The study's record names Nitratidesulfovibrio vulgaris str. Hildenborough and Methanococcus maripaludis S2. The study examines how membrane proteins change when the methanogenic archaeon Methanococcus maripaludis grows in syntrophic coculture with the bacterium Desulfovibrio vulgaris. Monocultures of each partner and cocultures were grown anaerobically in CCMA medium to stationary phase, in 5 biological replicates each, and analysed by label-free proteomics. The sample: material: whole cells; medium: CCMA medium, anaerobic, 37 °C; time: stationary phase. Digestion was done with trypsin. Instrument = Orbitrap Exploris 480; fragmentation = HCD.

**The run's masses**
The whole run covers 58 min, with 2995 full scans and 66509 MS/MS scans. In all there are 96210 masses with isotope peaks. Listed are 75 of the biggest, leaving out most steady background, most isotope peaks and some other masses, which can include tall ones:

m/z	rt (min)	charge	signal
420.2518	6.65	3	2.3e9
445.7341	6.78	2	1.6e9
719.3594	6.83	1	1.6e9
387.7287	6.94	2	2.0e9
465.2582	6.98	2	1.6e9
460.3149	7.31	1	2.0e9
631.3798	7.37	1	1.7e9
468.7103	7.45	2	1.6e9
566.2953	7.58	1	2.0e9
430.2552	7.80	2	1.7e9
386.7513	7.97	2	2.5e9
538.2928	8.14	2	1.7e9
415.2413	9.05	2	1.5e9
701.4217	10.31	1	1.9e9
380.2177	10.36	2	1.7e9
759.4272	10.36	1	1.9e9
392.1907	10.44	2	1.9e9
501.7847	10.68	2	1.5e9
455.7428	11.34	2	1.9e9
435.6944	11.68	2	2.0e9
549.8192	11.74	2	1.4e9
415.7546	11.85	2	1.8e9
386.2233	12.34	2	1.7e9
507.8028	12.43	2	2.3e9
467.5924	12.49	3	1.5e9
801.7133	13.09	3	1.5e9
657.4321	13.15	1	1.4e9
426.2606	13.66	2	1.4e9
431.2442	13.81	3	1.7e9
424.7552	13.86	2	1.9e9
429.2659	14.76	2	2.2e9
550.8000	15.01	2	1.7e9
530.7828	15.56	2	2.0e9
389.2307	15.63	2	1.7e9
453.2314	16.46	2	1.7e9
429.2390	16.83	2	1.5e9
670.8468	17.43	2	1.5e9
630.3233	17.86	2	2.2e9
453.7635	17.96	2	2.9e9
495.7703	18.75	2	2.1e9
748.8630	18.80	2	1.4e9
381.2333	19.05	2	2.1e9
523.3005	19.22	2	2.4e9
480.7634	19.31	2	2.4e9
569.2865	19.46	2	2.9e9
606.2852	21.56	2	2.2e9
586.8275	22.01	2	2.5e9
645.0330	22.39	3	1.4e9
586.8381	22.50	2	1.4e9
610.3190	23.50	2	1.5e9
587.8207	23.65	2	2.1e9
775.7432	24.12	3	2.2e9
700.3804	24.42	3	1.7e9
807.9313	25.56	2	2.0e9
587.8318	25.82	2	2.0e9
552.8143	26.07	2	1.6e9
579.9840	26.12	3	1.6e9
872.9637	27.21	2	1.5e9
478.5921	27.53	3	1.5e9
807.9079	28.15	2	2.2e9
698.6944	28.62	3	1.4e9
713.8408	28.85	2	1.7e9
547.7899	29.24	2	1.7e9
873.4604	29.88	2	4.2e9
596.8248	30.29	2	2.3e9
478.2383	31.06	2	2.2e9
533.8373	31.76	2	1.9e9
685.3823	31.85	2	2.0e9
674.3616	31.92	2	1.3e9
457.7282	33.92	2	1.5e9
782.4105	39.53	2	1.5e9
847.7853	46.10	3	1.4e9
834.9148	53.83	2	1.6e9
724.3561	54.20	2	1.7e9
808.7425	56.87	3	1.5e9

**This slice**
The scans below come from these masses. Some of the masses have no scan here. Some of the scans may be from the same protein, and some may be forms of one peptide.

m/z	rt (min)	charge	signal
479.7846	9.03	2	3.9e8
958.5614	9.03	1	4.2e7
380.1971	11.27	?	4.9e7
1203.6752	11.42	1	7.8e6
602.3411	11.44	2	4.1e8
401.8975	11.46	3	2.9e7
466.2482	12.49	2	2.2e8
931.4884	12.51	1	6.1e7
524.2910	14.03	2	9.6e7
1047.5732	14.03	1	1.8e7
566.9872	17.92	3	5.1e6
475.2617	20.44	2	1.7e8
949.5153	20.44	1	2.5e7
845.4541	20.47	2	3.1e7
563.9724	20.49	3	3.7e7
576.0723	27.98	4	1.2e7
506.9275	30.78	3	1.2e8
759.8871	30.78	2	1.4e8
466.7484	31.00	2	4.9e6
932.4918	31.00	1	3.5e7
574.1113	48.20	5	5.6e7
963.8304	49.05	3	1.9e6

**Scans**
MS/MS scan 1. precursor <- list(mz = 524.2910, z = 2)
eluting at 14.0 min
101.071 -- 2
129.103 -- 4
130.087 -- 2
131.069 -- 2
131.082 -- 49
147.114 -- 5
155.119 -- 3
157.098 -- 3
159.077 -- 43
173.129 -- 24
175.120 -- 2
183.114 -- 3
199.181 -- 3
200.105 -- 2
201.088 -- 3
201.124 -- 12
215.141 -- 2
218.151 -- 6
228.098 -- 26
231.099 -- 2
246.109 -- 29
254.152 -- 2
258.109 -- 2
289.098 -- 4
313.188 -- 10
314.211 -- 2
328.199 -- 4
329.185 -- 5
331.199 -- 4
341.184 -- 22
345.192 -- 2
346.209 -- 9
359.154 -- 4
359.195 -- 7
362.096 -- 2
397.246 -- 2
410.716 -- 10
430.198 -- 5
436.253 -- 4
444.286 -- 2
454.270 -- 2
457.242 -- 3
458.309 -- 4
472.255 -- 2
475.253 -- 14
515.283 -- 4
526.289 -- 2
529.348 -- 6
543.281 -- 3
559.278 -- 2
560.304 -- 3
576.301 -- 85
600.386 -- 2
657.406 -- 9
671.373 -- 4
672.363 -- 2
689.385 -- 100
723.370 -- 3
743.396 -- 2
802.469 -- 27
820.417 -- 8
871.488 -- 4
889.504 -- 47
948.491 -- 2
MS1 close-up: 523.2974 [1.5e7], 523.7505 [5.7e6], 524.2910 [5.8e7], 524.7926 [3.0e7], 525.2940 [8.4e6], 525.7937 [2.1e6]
Peak identities:
| m/z | ion |
|---|---|
| 101.071 | imm(Q) |
| 129.103 | y1-18 |
| 130.087 | y1-17 |
| 131.082 | a2 |
| 147.114 | y1 |
| 159.077 | b2 |
| 200.105 | QA internal |
| 201.124 | y2-17 |
| 215.141 | IT internal |
| 218.151 | y2 |
| 228.098 | b3-18 |
| 231.099 | TE internal |
| 246.109 | b3 |
| 258.109 | EQ internal |
| 314.211 | SLI internal |
| 328.199 | y3-18 |
| 329.185 | y3-17 |
| 331.199 | a4 |
| 341.184 | b4-18 |
| 346.209 | y3 |
| 359.195 | b4 |
| 430.198 | TEQA internal |
| 436.253 | y8-18(2+) |
| 454.270 | b5-18 |
| 457.242 | y4-18 |
| 475.253 | y4 |
| 515.283 | precursor-18(2+) |
| 559.278 | y5-17 |
| 576.301 | y5 |
| 671.373 | y6-18 |
| 672.363 | y6-17 |
| 689.385 | y6 |
| 802.469 | y7 |
| 871.488 | y8-18 |
| 889.504 | y8 |
Assignment: SASLITEQAK
Probability: 99%
Also possible: none
Protein: ATP synthase subunit b (atpF, Q72E00, Nitratidesulfovibrio vulgaris)

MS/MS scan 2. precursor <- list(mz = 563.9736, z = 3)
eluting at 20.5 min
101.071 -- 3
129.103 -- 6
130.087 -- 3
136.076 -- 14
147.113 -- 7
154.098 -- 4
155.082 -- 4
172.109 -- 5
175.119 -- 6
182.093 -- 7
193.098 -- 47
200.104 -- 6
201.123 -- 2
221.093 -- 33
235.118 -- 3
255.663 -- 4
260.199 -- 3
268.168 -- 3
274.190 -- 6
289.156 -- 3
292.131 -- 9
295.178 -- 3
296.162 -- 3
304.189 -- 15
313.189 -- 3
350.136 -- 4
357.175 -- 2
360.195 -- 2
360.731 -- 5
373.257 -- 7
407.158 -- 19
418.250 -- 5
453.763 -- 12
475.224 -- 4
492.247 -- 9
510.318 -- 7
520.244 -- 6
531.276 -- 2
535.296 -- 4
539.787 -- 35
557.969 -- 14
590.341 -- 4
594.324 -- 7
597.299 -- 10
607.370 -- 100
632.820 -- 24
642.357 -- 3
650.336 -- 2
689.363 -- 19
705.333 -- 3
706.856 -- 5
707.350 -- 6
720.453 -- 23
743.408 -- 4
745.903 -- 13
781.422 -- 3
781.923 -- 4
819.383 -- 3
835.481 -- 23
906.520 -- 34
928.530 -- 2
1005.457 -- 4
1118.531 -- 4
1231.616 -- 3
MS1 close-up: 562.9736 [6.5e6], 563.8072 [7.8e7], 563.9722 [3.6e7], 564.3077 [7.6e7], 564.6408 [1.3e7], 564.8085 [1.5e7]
Peak identities:
| m/z | ion |
|---|---|
| 101.071 | a1 |
| 129.103 | y1-18 |
| 130.087 | y1-17 |
| 136.076 | imm(Y) |
| 147.113 | y1 |
| 172.109 | a2 |
| 182.093 | b2-18 |
| 200.104 | b2 |
| 260.199 | y2 |
| 295.178 | b3-18 |
| 296.162 | b3-17 |
| 313.189 | b3 |
| 350.136 | ADY internal |
| 357.175 | ENI internal |
| 531.276 | y9-17(2+) |
| 539.787 | y9(2+) |
| 557.969 | precursor-18(3+) |
| 594.324 | b6-18 |
| 597.299 | y10(2+) |
| 632.820 | y11(2+) |
| 689.363 | y12(2+) |
| 706.856 | b13-18(2+) |
| 707.350 | b13-17(2+) |
| 745.903 | y13(2+) |
| 781.422 | y14(2+) |
| 781.923 | y14(2+)+i |
Assignment: QAILADYRAQGENIK
Probability: 99%
Also possible: none
Protein: ATP synthase subunit b (atpF, Q72E00, Nitratidesulfovibrio vulgaris)
Another precursor seems to contribute: GYADLPHVVR, 2+, precursor 563.81. Ions: y1 175.119, b2 221.093, y2 274.190, b3 292.131, y3 373.257, b4 407.158, y4 510.318, b5 520.244, y5 607.370, y6 720.453, y7 835.481, y8 906.520

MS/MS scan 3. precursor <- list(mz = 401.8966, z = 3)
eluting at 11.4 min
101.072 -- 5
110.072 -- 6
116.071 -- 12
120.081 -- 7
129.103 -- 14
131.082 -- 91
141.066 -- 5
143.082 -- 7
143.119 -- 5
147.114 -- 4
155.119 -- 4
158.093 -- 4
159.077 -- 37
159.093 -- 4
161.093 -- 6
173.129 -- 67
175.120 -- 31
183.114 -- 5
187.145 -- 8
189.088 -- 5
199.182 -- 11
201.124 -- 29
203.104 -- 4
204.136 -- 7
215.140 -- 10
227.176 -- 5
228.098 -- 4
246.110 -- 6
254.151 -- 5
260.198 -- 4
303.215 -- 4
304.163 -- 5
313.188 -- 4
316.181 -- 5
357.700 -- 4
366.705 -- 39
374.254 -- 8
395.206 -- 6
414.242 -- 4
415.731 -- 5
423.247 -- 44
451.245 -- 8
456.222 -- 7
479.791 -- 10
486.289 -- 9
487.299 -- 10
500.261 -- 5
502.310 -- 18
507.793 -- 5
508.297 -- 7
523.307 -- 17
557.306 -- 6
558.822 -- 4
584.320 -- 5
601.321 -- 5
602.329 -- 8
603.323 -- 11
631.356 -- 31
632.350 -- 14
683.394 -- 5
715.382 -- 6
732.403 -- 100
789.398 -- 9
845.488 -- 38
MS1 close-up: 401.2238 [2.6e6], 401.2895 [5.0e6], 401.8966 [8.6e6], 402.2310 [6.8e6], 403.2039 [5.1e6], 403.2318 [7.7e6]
Against scan 1, this peptide measures about 156.10 Da heavier. Shared peaks include that scan's b2 and b3. Shifted by that mass: that scan's y1 to 303.215 (y2 here), y2 to 374.254 (y3 here), y3 to 502.310 (y4 here), y4 to 631.356 (y5 here), y5 to 732.403 (y6 here).
Peak identities:
| m/z | ion |
|---|---|
| 101.072 | imm(Q) |
| 131.082 | a2 |
| 141.066 | b2-18 |
| 158.093 | y1-17 |
| 159.077 | b2 |
| 173.129 | SL-28 internal |
| 175.120 | y1 |
| 183.114 | SL-18 internal |
| 187.145 | IT-28 internal |
| 199.182 | LI-28 internal |
| 201.124 | SL internal |
| 215.140 | IT internal |
| 227.176 | LI internal |
| 228.098 | b3-18 |
| 246.110 | b3 |
| 303.215 | y2 |
| 316.181 | y5(2+) |
| 357.700 | y6-18(2+) |
| 366.705 | y6(2+) |
| 374.254 | y3 |
| 414.242 | y7-18(2+) |
| 423.247 | y7(2+) |
| 479.791 | y8(2+) |
| 502.310 | y4 |
| 523.307 | y9(2+) |
| 558.822 | y10(2+) |
| 631.356 | y5 |
| 715.382 | y6-17 |
| 732.403 | y6 |
| 845.488 | y7 |
Assignment: SASLITEQAKR
Probability: 99%
Also possible: none
Protein: ATP synthase subunit b (atpF, Q72E00, Nitratidesulfovibrio vulgaris)

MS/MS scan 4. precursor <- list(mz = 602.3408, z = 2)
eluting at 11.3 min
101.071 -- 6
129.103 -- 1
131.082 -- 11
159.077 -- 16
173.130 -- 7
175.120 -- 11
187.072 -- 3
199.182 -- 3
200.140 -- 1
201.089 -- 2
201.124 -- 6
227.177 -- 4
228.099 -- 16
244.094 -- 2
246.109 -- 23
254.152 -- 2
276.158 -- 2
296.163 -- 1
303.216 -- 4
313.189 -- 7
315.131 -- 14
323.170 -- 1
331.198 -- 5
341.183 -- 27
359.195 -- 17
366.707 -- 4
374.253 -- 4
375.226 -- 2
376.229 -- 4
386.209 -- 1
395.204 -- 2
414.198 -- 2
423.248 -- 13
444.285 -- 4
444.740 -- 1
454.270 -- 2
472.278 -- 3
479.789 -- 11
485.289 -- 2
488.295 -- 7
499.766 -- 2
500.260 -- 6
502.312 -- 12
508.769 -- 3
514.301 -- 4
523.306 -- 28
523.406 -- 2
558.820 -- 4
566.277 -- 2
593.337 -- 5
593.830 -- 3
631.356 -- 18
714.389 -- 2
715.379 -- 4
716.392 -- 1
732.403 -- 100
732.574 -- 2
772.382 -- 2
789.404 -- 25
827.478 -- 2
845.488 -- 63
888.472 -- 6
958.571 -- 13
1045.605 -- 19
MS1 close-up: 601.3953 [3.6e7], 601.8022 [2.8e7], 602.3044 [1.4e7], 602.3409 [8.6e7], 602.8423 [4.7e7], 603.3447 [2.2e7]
The same neutral mass as scan 3, at another charge and at about the same time. Shared peaks include that scan's y5, y6, y6(2+), y7, y7(2+), y8(2+), y9(2+) and y10(2+).
Peak identities:
| m/z | ion |
|---|---|
| 101.071 | imm(Q) |
| 131.082 | a2 |
| 159.077 | b2 |
| 173.130 | SL-28 internal |
| 175.120 | y1 |
| 199.182 | LI-28 internal |
| 200.140 | AK internal |
| 201.124 | SL internal |
| 227.177 | LI internal |
| 228.099 | b3-18 |
| 246.109 | b3 |
| 303.216 | y2 |
| 331.198 | a4 |
| 341.183 | b4-18 |
| 359.195 | b4 |
| 366.707 | y6(2+) |
| 374.253 | y3 |
| 423.248 | y7(2+) |
| 444.285 | a5 |
| 454.270 | b5-18 |
| 472.278 | b5 |
| 479.789 | y8(2+) |
| 485.289 | y4-17 |
| 502.312 | y4 |
| 514.301 | y9-18(2+) |
| 523.306 | y9(2+) |
| 558.820 | y10(2+) |
| 593.337 | precursor-18(2+) |
| 593.830 | precursor-17(2+) |
| 631.356 | y5 |
| 714.389 | y6-18 |
| 715.379 | y6-17 |
| 732.403 | y6 |
| 827.478 | y7-18 |
| 845.488 | y7 |
| 958.571 | y8 |
| 1045.605 | y9 |
Assignment: SASLITEQAKR
Probability: 99%
Also possible: none
Protein: ATP synthase subunit b (atpF, Q72E00, Nitratidesulfovibrio vulgaris)
Another precursor seems to contribute: ADQVWDGQKR, 2+, precursor 601.80. Ions: b2 187.072, b3 315.131, b4 414.198, y4 488.295, y6 789.404, y7 888.472

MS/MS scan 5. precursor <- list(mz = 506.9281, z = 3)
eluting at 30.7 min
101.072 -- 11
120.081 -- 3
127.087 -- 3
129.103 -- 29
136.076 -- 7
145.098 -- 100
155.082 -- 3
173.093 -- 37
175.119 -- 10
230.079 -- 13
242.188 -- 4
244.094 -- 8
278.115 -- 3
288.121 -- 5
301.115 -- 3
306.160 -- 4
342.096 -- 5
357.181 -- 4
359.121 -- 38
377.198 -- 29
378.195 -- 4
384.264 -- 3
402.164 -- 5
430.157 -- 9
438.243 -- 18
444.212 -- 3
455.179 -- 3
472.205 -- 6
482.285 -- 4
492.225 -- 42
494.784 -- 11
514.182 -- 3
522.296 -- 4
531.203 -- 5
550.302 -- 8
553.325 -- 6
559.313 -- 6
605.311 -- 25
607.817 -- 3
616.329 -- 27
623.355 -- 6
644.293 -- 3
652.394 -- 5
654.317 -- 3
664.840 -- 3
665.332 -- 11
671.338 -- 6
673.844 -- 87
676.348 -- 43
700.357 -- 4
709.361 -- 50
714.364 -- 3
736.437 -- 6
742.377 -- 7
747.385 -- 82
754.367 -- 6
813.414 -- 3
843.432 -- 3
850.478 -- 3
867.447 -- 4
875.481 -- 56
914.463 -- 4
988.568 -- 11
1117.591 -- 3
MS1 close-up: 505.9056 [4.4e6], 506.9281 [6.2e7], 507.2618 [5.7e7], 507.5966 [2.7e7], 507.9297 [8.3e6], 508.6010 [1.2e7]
Peak identities:
| m/z | ion |
|---|---|
| 145.098 | a2 |
| 155.082 | b2-18 |
| 173.093 | b2 |
| 175.119 | y1 |
| 230.079 | DN internal |
| 242.188 | IK internal |
| 244.094 | NE internal |
| 288.121 | b3 |
| 301.115 | ADN internal |
| 306.160 | y2 |
| 357.181 | NEI internal |
| 359.121 | DNE internal |
| 377.198 | y3 |
| 384.264 | IKAA internal |
| 402.164 | b4 |
| 430.157 | ADNE internal |
| 438.243 | y8(2+) |
| 472.205 | DNEI internal |
| 492.225 | y4 |
| 494.784 | y9(2+) |
| 514.182 | b5-17 |
| 531.203 | b5 |
| 550.302 | y10-18(2+) |
| 559.313 | y10(2+) |
| 605.311 | y5 |
| 607.817 | y11-17(2+) |
| 616.329 | y11(2+) |
| 644.293 | b6 |
| 664.840 | y12-18(2+) |
| 665.332 | y12-17(2+) |
| 673.844 | y12(2+) |
| 676.348 | y6 |
| 700.357 | y13-18(2+) |
| 709.361 | y13(2+) |
| 747.385 | y7 |
| 843.432 | b8 |
| 875.481 | y8 |
| 914.463 | b9 |
| 988.568 | y9 |
Assignment: TADNEIKAAIDAMR
Probability: 99%
Also possible: none
Protein: ATP synthase subunit b (atpF, Q72E00, Nitratidesulfovibrio vulgaris)

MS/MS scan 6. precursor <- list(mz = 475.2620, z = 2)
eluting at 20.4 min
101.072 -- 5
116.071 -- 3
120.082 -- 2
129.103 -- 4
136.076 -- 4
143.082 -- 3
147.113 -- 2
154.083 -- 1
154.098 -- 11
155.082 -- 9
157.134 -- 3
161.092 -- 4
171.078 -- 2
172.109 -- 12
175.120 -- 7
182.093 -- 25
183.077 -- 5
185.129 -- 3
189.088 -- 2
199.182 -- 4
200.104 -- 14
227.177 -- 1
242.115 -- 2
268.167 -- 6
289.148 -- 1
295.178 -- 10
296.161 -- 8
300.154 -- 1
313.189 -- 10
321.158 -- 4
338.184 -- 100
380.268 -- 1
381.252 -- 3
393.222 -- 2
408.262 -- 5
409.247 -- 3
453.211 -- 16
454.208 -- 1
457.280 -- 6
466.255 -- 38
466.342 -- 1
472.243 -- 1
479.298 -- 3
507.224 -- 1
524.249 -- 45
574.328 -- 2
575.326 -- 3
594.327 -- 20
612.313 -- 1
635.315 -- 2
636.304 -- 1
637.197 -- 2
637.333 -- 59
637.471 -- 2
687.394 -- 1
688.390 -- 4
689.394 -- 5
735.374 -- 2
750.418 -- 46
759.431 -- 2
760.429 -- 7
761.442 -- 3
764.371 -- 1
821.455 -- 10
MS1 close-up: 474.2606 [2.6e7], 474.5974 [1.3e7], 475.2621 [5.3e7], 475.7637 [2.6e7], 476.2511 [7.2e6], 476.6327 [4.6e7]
Peak identities:
| m/z | ion |
|---|---|
| 101.072 | a1 |
| 136.076 | imm(Y) |
| 157.134 | AI-28 internal |
| 172.109 | a2 |
| 175.120 | y1 |
| 182.093 | b2-18 |
| 183.077 | b2-17 |
| 185.129 | AI internal |
| 199.182 | IL-28 internal |
| 200.104 | b2 |
| 227.177 | IL internal |
| 295.178 | b3-18 |
| 296.161 | b3-17 |
| 313.189 | b3 |
| 321.158 | y2-17 |
| 338.184 | y2 |
| 408.262 | b4-18 |
| 409.247 | b4-17 |
| 453.211 | y3 |
| 466.255 | precursor-18(2+) |
| 479.298 | b5-18 |
| 507.224 | y4-17 |
| 524.249 | y4 |
| 594.327 | b6-18 |
| 637.333 | y5 |
| 750.418 | y6 |
| 821.455 | y7 |
Assignment: QAILADYR
Probability: 99%
Also possible: none
Protein: ATP synthase subunit b (atpF, Q72E00, Nitratidesulfovibrio vulgaris)

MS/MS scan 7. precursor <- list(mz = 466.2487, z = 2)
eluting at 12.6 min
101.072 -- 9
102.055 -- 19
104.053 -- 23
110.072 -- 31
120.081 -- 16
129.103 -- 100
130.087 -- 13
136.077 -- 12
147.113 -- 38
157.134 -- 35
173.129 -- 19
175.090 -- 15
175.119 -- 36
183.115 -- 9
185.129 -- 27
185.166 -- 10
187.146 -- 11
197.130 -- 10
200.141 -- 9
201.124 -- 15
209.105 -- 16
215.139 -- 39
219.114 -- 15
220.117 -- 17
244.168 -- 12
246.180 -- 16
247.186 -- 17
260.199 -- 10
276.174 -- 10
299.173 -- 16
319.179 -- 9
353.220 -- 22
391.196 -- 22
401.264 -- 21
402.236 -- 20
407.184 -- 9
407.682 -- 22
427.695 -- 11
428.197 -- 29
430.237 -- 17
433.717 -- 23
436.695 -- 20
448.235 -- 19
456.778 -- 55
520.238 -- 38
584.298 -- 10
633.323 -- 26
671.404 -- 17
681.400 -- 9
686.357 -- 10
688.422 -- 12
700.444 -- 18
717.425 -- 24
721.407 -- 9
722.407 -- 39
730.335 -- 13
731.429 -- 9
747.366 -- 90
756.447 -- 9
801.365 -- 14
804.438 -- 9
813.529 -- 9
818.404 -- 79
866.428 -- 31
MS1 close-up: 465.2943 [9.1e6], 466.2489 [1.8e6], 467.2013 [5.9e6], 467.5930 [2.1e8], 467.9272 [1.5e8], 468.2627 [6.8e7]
Peak identities:
| m/z | ion |
|---|---|
| 102.055 | imm(E) |
| 157.134 | a2 |
| 175.119 | y1 |
| 185.129 | b2 |
| 299.173 | b3 |
| 391.196 | y3 |
| 520.238 | y4 |
| 633.323 | y5 |
| 730.335 | y6-17 |
| 747.366 | y6 |
| 818.404 | y7 |
Assignment: IANLESER
Probability: 99%
Also possible: none
Protein: ATP synthase subunit b (atpF, Q72E00, Nitratidesulfovibrio vulgaris)

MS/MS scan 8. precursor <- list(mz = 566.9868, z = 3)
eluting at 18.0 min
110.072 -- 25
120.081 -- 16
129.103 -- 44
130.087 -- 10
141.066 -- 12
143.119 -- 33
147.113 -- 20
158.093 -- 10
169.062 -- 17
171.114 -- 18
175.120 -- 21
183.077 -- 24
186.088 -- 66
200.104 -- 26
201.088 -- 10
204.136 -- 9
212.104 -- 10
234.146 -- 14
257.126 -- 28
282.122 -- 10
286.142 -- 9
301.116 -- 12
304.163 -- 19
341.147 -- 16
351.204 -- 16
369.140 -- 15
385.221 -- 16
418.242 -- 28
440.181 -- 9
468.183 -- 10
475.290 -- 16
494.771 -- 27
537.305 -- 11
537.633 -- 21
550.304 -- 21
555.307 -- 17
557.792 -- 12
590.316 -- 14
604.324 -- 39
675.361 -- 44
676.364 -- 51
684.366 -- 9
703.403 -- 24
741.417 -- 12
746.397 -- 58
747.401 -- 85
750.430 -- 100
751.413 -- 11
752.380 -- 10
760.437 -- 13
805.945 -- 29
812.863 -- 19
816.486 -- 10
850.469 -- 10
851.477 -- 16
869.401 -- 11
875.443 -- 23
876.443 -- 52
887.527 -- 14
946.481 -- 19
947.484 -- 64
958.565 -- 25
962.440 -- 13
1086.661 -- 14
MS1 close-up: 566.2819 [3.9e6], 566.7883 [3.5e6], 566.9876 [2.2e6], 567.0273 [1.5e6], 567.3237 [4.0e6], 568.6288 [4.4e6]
Peak identities:
| m/z | ion |
|---|---|
| 129.103 | y1-18 |
| 130.087 | y1-17 |
| 147.113 | y1 |
| 183.077 | b2-17 |
| 200.104 | b2 |
| 257.126 | b3 |
| 301.116 | GEN internal |
| 369.140 | b4-17 |
| 475.290 | y4 |
| 590.316 | y5 |
| 604.324 | b12-17(2+) |
| 703.403 | y6 |
| 741.417 | y14-18(2+) |
| 750.430 | y14(2+) |
| 805.945 | y15-17(2+) |
| 816.486 | y7 |
| 887.527 | y8 |
| 958.565 | y9 |
| 1086.661 | y10 |
Assignment: AQGENIKAAIIDKAEK
Probability: 99%
Also possible: none
Protein: ATP synthase subunit b (atpF, Q72E00, Nitratidesulfovibrio vulgaris)
Another precursor seems to contribute: ANAEAAWTAAR, 2+, precursor 566.28. Ions: y1 175.120, b2 186.088, y4 418.242, y6 675.361, y7 746.397, y8 875.443, y9 946.481

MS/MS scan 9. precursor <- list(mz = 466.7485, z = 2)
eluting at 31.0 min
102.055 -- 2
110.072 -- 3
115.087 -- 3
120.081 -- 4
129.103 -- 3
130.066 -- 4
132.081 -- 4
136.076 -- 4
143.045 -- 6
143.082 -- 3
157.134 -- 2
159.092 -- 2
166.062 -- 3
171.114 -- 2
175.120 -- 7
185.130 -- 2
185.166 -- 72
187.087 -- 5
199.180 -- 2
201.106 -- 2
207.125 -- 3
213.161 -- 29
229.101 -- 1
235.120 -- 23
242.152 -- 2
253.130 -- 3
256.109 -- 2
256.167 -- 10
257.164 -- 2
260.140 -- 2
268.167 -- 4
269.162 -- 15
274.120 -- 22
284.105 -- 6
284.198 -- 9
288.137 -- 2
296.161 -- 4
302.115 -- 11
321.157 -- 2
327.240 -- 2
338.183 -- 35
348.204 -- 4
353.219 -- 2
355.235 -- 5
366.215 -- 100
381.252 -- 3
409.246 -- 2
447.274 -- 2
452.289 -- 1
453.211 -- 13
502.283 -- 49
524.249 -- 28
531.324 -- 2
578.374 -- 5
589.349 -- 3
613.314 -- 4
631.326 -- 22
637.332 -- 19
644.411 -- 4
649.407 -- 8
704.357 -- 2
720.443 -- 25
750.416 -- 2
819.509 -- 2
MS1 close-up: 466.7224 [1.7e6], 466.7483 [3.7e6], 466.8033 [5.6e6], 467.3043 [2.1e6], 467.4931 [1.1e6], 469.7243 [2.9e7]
Relative to scan 6, the neutral mass is about 17.03 Da lighter. Shared peaks include that scan's y1, y2, y3, y4, y5 and y6. Moved by the same mass: scan 6's b3 to 296.161.
Peak identities:
| m/z | ion |
|---|---|
| 136.076 | imm(Y) |
| 175.120 | y1 |
| 268.167 | a3 |
| 296.161 | b3 |
| 321.157 | y2-17 |
| 338.183 | y2 |
| 381.252 | a4 |
| 409.246 | b4 |
| 453.211 | y3 |
| 524.249 | y4 |
| 637.332 | y5 |
| 750.416 | y6 |
Assignment: [Gln->pyro-Glu]-QAILADYR
Probability: 99%
Also possible: none
Protein: ATP synthase subunit b (atpF, Q72E00, Nitratidesulfovibrio vulgaris)
Another precursor seems to contribute: LVAAIVPHI, 2+, precursor 466.80. Ions: b2 213.161, y2 269.162, b3 284.198, b4 355.235, y3 366.215, y6 649.407, y7 720.443, y8 819.509

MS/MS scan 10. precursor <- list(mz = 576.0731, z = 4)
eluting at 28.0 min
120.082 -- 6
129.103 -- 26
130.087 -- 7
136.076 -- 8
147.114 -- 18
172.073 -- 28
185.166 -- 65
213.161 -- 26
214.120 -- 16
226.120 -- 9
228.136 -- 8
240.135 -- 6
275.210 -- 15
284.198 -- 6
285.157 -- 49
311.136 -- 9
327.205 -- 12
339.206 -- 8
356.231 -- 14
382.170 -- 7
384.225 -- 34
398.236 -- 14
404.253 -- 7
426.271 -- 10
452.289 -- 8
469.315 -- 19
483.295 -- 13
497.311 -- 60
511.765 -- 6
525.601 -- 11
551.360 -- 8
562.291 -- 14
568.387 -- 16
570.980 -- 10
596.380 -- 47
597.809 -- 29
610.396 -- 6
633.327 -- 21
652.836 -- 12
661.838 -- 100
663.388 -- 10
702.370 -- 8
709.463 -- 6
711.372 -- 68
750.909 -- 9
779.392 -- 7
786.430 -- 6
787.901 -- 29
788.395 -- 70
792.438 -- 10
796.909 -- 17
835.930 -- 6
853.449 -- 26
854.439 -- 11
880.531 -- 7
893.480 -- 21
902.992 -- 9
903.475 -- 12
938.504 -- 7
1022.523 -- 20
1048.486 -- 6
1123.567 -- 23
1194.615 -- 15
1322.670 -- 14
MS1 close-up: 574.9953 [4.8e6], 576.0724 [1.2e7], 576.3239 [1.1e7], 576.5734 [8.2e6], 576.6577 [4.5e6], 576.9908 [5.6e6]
Relative to scan 2, this peptide measures about 611.36 Da heavier. The peaks in common include that scan's y1. Moved by the same mass, divided by the ion's charge: that scan's y10(2+) to 902.992 (y16(2+) here), y11(2+) to 938.504 (y17(2+) here).
Peak identities:
| m/z | ion |
|---|---|
| 129.103 | y1-18 |
| 130.087 | y1-17 |
| 136.076 | imm(Y) |
| 147.114 | y1 |
| 426.271 | b4 |
| 469.315 | a5 |
| 497.311 | b5 |
| 902.992 | y16(2+) |
| 938.504 | y17(2+) |
Assignment: QAILADYRAQGENIKAAIIDK
Probability: 60%
Also possible: none
Protein: ATP synthase subunit b (atpF, Q72E00, Nitratidesulfovibrio vulgaris), if the peptide is right

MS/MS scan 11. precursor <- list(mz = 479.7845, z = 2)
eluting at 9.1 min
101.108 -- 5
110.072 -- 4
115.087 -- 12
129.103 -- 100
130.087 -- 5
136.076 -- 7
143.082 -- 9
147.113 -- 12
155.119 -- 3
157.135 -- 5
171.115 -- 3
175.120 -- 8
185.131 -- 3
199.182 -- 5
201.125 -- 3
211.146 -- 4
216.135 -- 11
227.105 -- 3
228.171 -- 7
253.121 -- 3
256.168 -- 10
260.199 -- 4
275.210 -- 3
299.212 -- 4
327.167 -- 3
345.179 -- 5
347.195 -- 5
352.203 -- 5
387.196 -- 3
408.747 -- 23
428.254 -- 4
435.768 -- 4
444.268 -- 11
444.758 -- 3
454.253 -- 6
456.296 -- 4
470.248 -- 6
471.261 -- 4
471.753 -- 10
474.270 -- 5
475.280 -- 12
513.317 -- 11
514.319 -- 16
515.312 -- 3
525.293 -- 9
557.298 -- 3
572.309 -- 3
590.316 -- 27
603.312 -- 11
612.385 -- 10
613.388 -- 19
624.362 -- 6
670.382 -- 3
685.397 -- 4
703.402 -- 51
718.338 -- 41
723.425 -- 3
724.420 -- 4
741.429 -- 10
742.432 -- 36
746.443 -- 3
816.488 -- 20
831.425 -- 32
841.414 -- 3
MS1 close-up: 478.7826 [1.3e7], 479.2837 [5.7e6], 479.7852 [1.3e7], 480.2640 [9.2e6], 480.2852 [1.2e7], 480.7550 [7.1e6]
Against scan 8, the neutral mass is about 740.38 Da lighter. Shared peaks include that scan's y1, y5, y6 and y7.
Peak identities:
| m/z | ion |
|---|---|
| 101.108 | imm(K) |
| 115.087 | a2 |
| 129.103 | y1-18 |
| 130.087 | y1-17 |
| 143.082 | b2 |
| 147.113 | y1 |
| 228.171 | a3 |
| 256.168 | b3 |
| 347.195 | y3 |
| 352.203 | y6(2+) |
| 408.747 | y7(2+) |
| 428.254 | IDKA internal |
| 444.268 | y8(2+) |
| 572.309 | y5-18 |
| 590.316 | y5 |
| 685.397 | y6-18 |
| 703.402 | y6 |
| 816.488 | y7 |
Assignment: AAIIDKAEK
Probability: 99%
Also possible: none
Protein: ATP synthase subunit b (atpF, Q72E00, Nitratidesulfovibrio vulgaris)
Another precursor seems to contribute: KLDEEVAR, 2+, precursor 480.26. Ions: y1 175.120, y4 474.270, y5 603.312, y6 718.338, y7 831.425

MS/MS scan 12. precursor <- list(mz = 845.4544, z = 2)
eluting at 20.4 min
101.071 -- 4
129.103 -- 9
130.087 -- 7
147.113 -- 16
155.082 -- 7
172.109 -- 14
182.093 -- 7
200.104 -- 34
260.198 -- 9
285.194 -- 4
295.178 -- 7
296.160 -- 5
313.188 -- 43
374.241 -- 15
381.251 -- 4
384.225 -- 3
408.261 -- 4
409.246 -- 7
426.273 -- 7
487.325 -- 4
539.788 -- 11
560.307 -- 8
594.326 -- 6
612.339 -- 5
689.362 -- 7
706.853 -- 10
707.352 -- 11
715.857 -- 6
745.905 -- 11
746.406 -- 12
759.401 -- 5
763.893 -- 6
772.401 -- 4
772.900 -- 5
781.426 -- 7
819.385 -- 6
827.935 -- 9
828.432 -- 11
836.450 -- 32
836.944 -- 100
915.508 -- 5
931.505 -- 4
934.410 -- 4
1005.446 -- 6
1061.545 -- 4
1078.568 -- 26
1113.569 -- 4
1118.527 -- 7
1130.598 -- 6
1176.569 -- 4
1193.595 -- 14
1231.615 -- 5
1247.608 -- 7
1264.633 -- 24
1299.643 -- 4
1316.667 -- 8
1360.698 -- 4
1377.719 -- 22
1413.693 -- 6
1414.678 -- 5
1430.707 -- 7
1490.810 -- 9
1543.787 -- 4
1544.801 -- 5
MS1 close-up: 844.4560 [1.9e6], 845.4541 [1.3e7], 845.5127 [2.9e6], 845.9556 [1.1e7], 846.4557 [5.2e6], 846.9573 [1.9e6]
The same neutral mass as scan 2, in a different charge state and at about the same time. Recurring here: that scan's b2, b3, y1, y2, y9(2+), y12(2+), y13(2+) and y14(2+).
Peak identities:
| m/z | ion |
|---|---|
| 101.071 | a1 |
| 129.103 | y1-18 |
| 130.087 | y1-17 |
| 147.113 | y1 |
| 172.109 | a2 |
| 182.093 | b2-18 |
| 200.104 | b2 |
| 260.198 | y2 |
| 285.194 | a3 |
| 295.178 | b3-18 |
| 296.160 | b3-17 |
| 313.188 | b3 |
| 374.241 | y3 |
| 408.261 | b4-18 |
| 409.246 | b4-17 |
| 426.273 | b4 |
| 539.788 | y9(2+) |
| 560.307 | y5 |
| 594.326 | b6-18 |
| 612.339 | b6 |
| 689.362 | y12(2+) |
| 706.853 | b13-18(2+) |
| 707.352 | b13-18(2+)+i |
| 715.857 | b13(2+) |
| 745.905 | y13(2+) |
| 746.406 | y13(2+)+i |
| 759.401 | y7 |
| 763.893 | b14-17(2+) |
| 772.401 | b14(2+) |
| 772.900 | b14(2+)+i |
| 781.426 | y14(2+) |
| 836.450 | precursor-18(2+) |
| 836.944 | precursor-17(2+) |
| 915.508 | y8 |
| 931.505 | b8 |
| 1061.545 | y9-17 |
| 1078.568 | y9 |
| 1113.569 | b10-17 |
| 1130.598 | b10 |
| 1176.569 | y10-17 |
| 1193.595 | y10 |
| 1247.608 | y11-17 |
| 1264.633 | y11 |
| 1299.643 | b12-17 |
| 1316.667 | b12 |
| 1360.698 | y12-17 |
| 1377.719 | y12 |
| 1413.693 | b13-17 |
| 1430.707 | b13 |
| 1490.810 | y13 |
| 1543.787 | b14 |
| 1544.801 | y14-17 |
Assignment: QAILADYRAQGENIK
Probability: 99%
Also possible: none
Protein: ATP synthase subunit b (atpF, Q72E00, Nitratidesulfovibrio vulgaris)

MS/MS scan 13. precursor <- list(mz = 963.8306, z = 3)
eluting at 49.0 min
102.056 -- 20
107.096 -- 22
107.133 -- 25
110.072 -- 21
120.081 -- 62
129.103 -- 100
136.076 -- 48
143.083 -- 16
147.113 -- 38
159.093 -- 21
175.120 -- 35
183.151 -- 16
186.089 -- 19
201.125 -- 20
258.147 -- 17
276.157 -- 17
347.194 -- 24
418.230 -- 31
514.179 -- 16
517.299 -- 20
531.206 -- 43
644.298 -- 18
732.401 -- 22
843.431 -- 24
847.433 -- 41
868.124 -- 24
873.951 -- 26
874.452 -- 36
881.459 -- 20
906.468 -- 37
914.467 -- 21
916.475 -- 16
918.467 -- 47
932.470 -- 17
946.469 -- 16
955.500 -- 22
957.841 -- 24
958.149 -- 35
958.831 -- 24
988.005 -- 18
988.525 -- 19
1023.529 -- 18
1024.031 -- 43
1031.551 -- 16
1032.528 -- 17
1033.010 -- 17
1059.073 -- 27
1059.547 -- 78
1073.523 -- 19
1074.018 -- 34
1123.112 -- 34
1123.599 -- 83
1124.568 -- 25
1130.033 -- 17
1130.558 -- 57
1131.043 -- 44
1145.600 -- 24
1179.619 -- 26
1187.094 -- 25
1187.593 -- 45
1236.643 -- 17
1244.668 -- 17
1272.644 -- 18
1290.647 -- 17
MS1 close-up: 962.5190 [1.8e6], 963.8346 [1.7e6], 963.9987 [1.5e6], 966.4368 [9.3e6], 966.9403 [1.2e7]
Peak identities:
| m/z | ion |
|---|---|
| 102.056 | imm(E) |
| 129.103 | y1-18 |
| 147.113 | y1 |
| 258.147 | y2-18 |
| 276.157 | y2 |
| 347.194 | y3 |
| 418.230 | y4 |
| 514.179 | b5-17 |
| 517.299 | y5 |
| 531.206 | b5 |
| 644.298 | b6 |
| 843.431 | b8 |
| 873.951 | y16(2+) |
| 874.452 | y16(2+)+i |
| 914.467 | b9 |
| 988.005 | y18(2+) |
| 1023.529 | y19(2+) |
| 1024.031 | y19(2+)+i |
| 1124.568 | b11-18 |
| 1130.033 | b21(2+) |
| 1179.619 | y22(2+) |
Assignment: TADNEIKAAIDAMRAQMADEIIVAAEK at M+1
Probability: 90%
Also possible: none
Protein: ATP synthase subunit b (atpF, Q72E00, Nitratidesulfovibrio vulgaris)

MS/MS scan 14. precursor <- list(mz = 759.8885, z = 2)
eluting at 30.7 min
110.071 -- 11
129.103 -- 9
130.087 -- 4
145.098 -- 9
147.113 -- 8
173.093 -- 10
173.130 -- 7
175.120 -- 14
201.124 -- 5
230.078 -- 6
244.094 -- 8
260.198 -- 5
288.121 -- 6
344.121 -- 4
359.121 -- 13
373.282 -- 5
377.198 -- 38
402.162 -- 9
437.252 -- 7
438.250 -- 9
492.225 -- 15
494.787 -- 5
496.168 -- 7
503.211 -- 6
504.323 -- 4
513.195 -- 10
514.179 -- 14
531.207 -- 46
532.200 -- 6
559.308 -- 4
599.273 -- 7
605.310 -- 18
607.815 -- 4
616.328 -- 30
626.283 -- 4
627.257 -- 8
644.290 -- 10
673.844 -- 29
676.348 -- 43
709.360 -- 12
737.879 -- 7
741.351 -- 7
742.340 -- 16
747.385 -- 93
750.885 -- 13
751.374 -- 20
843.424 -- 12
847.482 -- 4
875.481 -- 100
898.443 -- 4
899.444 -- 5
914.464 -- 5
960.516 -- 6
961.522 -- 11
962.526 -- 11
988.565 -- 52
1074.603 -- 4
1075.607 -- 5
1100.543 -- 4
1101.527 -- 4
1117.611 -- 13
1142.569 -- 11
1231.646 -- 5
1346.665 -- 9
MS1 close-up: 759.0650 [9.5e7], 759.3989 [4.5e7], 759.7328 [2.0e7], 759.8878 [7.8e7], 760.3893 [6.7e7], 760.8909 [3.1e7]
Same neutral mass as scan 5, in a different charge state and at about the same time. Shared peaks include scan 5's y7, y8, y9, y9(2+), y10(2+), y11(2+), y12(2+) and y13(2+).
Peak identities:
| m/z | ion |
|---|---|
| 145.098 | a2 |
| 173.093 | b2 |
| 175.120 | y1 |
| 230.078 | DN internal |
| 244.094 | NE internal |
| 288.121 | b3 |
| 359.121 | DNE internal |
| 377.198 | y3 |
| 402.162 | b4 |
| 492.225 | y4 |
| 494.787 | y9(2+) |
| 503.211 | a5 |
| 513.195 | b5-18 |
| 514.179 | b5-17 |
| 531.207 | b5 |
| 559.308 | y10(2+) |
| 605.310 | y5 |
| 607.815 | y11-17(2+) |
| 616.328 | y11(2+) |
| 626.283 | b6-18 |
| 644.290 | b6 |
| 673.844 | y12(2+) |
| 676.348 | y6 |
| 709.360 | y13(2+) |
| 747.385 | y7 |
| 750.885 | precursor-18(2+) |
| 751.374 | precursor-17(2+) |
| 843.424 | b8 |
| 875.481 | y8 |
| 914.464 | b9 |
| 988.565 | y9 |
| 1117.611 | y10 |
| 1142.569 | b11 |
| 1231.646 | y11 |
Assignment: TADNEIKAAIDAMR
Probability: 99%
Also possible: none
Protein: ATP synthase subunit b (atpF, Q72E00, Nitratidesulfovibrio vulgaris)

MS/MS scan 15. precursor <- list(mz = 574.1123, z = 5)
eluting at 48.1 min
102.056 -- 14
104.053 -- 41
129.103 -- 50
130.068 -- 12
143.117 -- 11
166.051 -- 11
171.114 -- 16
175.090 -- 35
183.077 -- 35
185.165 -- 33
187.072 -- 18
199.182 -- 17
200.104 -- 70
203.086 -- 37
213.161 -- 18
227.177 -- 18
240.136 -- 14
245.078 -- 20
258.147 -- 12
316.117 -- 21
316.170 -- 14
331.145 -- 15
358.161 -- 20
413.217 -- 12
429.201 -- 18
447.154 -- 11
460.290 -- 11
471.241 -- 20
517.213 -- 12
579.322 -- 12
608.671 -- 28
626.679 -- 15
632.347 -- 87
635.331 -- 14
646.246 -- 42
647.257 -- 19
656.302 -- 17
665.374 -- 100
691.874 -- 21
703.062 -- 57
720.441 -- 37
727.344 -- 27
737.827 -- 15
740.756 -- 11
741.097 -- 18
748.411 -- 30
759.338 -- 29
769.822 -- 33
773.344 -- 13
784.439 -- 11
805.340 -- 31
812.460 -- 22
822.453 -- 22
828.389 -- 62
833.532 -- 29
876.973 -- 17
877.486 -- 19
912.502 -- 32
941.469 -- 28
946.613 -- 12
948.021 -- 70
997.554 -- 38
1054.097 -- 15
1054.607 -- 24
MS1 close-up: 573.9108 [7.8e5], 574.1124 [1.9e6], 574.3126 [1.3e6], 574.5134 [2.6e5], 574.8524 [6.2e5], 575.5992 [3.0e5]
Peak identities:
| m/z | ion |
|---|---|
| 102.056 | imm(E) |
| 104.053 | imm(M) |
| 129.103 | y1-18 |
| 130.068 | y2-17(2+) |
| 143.117 | VA-28 internal |
| 171.114 | VA internal |
| 175.090 | MA-28 internal |
| 183.077 | b2-17 |
| 185.165 | IV-28 internal |
| 187.072 | AD internal |
| 199.182 | II-28 internal |
| 200.104 | b2 |
| 203.086 | MA internal |
| 213.161 | IV internal |
| 227.177 | II internal |
| 245.078 | DE internal |
| 258.147 | y2-18 |
| 316.117 | ADE internal |
| 331.145 | b3 |
| 358.161 | DEI internal |
| 413.217 | y3 |
| 429.201 | ADEI internal |
| 447.154 | MADE internal |
| 471.241 | y8(2+) |
| 517.213 | b5 |
| 608.671 | y16(3+) |
| 632.347 | y17(3+) |
| 635.331 | y11(2+) |
| 646.246 | b6 |
| 656.302 | y5 |
| 665.374 | y18(3+) |
| 691.874 | y12(2+) |
| 703.062 | y19(3+) |
| 727.344 | y6 |
| 740.756 | y20(3+) |
| 748.411 | y13(2+) |
| 759.338 | b7 |
| 812.460 | y14(2+) |
| 828.389 | y7 |
| 876.973 | y15(2+) |
| 912.502 | y16(2+) |
| 941.469 | y8 |
| 948.021 | y17(2+) |
| 997.554 | y18(2+) |
| 1054.097 | y19(2+) |
| 1054.607 | y19(2+)+i |
Assignment: AQMADEIIVAAEKLLAEKLTANEHEK at M+1
Probability: 99%
Also possible: none
Protein: ATP synthase subunit b (atpF, Q72E00, Nitratidesulfovibrio vulgaris)

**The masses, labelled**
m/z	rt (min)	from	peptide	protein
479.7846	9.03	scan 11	AAIIDKAEK	atpF
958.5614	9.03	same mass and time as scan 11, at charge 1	AAIIDKAEK	atpF
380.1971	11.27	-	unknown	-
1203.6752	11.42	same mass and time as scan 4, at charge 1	SASLITEQAKR	atpF
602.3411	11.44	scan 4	SASLITEQAKR	atpF
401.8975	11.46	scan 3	SASLITEQAKR	atpF
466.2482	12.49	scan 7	IANLESER	atpF
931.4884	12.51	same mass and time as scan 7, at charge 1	IANLESER	atpF
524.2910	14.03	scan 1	SASLITEQAK	atpF
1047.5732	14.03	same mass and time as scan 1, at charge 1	SASLITEQAK	atpF
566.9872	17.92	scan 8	AQGENIKAAIIDKAEK	atpF
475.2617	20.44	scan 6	QAILADYR	atpF
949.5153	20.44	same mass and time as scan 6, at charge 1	QAILADYR	atpF
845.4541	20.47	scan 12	QAILADYRAQGENIK	atpF
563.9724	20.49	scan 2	QAILADYRAQGENIK	atpF
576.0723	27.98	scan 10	QAILADYRAQGENIKAAIIDK (uncertain)	atpF, if the peptide is right
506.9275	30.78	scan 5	TADNEIKAAIDAMR	atpF
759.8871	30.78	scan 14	TADNEIKAAIDAMR	atpF
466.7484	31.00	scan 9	[Gln->pyro-Glu]-QAILADYR	atpF
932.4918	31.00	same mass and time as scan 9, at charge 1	[Gln->pyro-Glu]-QAILADYR	atpF
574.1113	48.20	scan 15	AQMADEIIVAAEKLLAEKLTANEHEK at M+1	atpF
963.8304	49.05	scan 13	TADNEIKAAIDAMRAQMADEIIVAAEK at M+1	atpF

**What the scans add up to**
- Scans 1, 2, 3, 4, 5, 6, 7, 8, 9, 11, 12, 13, 14 and 15: 10 peptides of ATP synthase subunit b (atpF, Q72E00, Nitratidesulfovibrio vulgaris). These scans cover residues 82-164 of its 176 residues. Scan 10 may belong here too.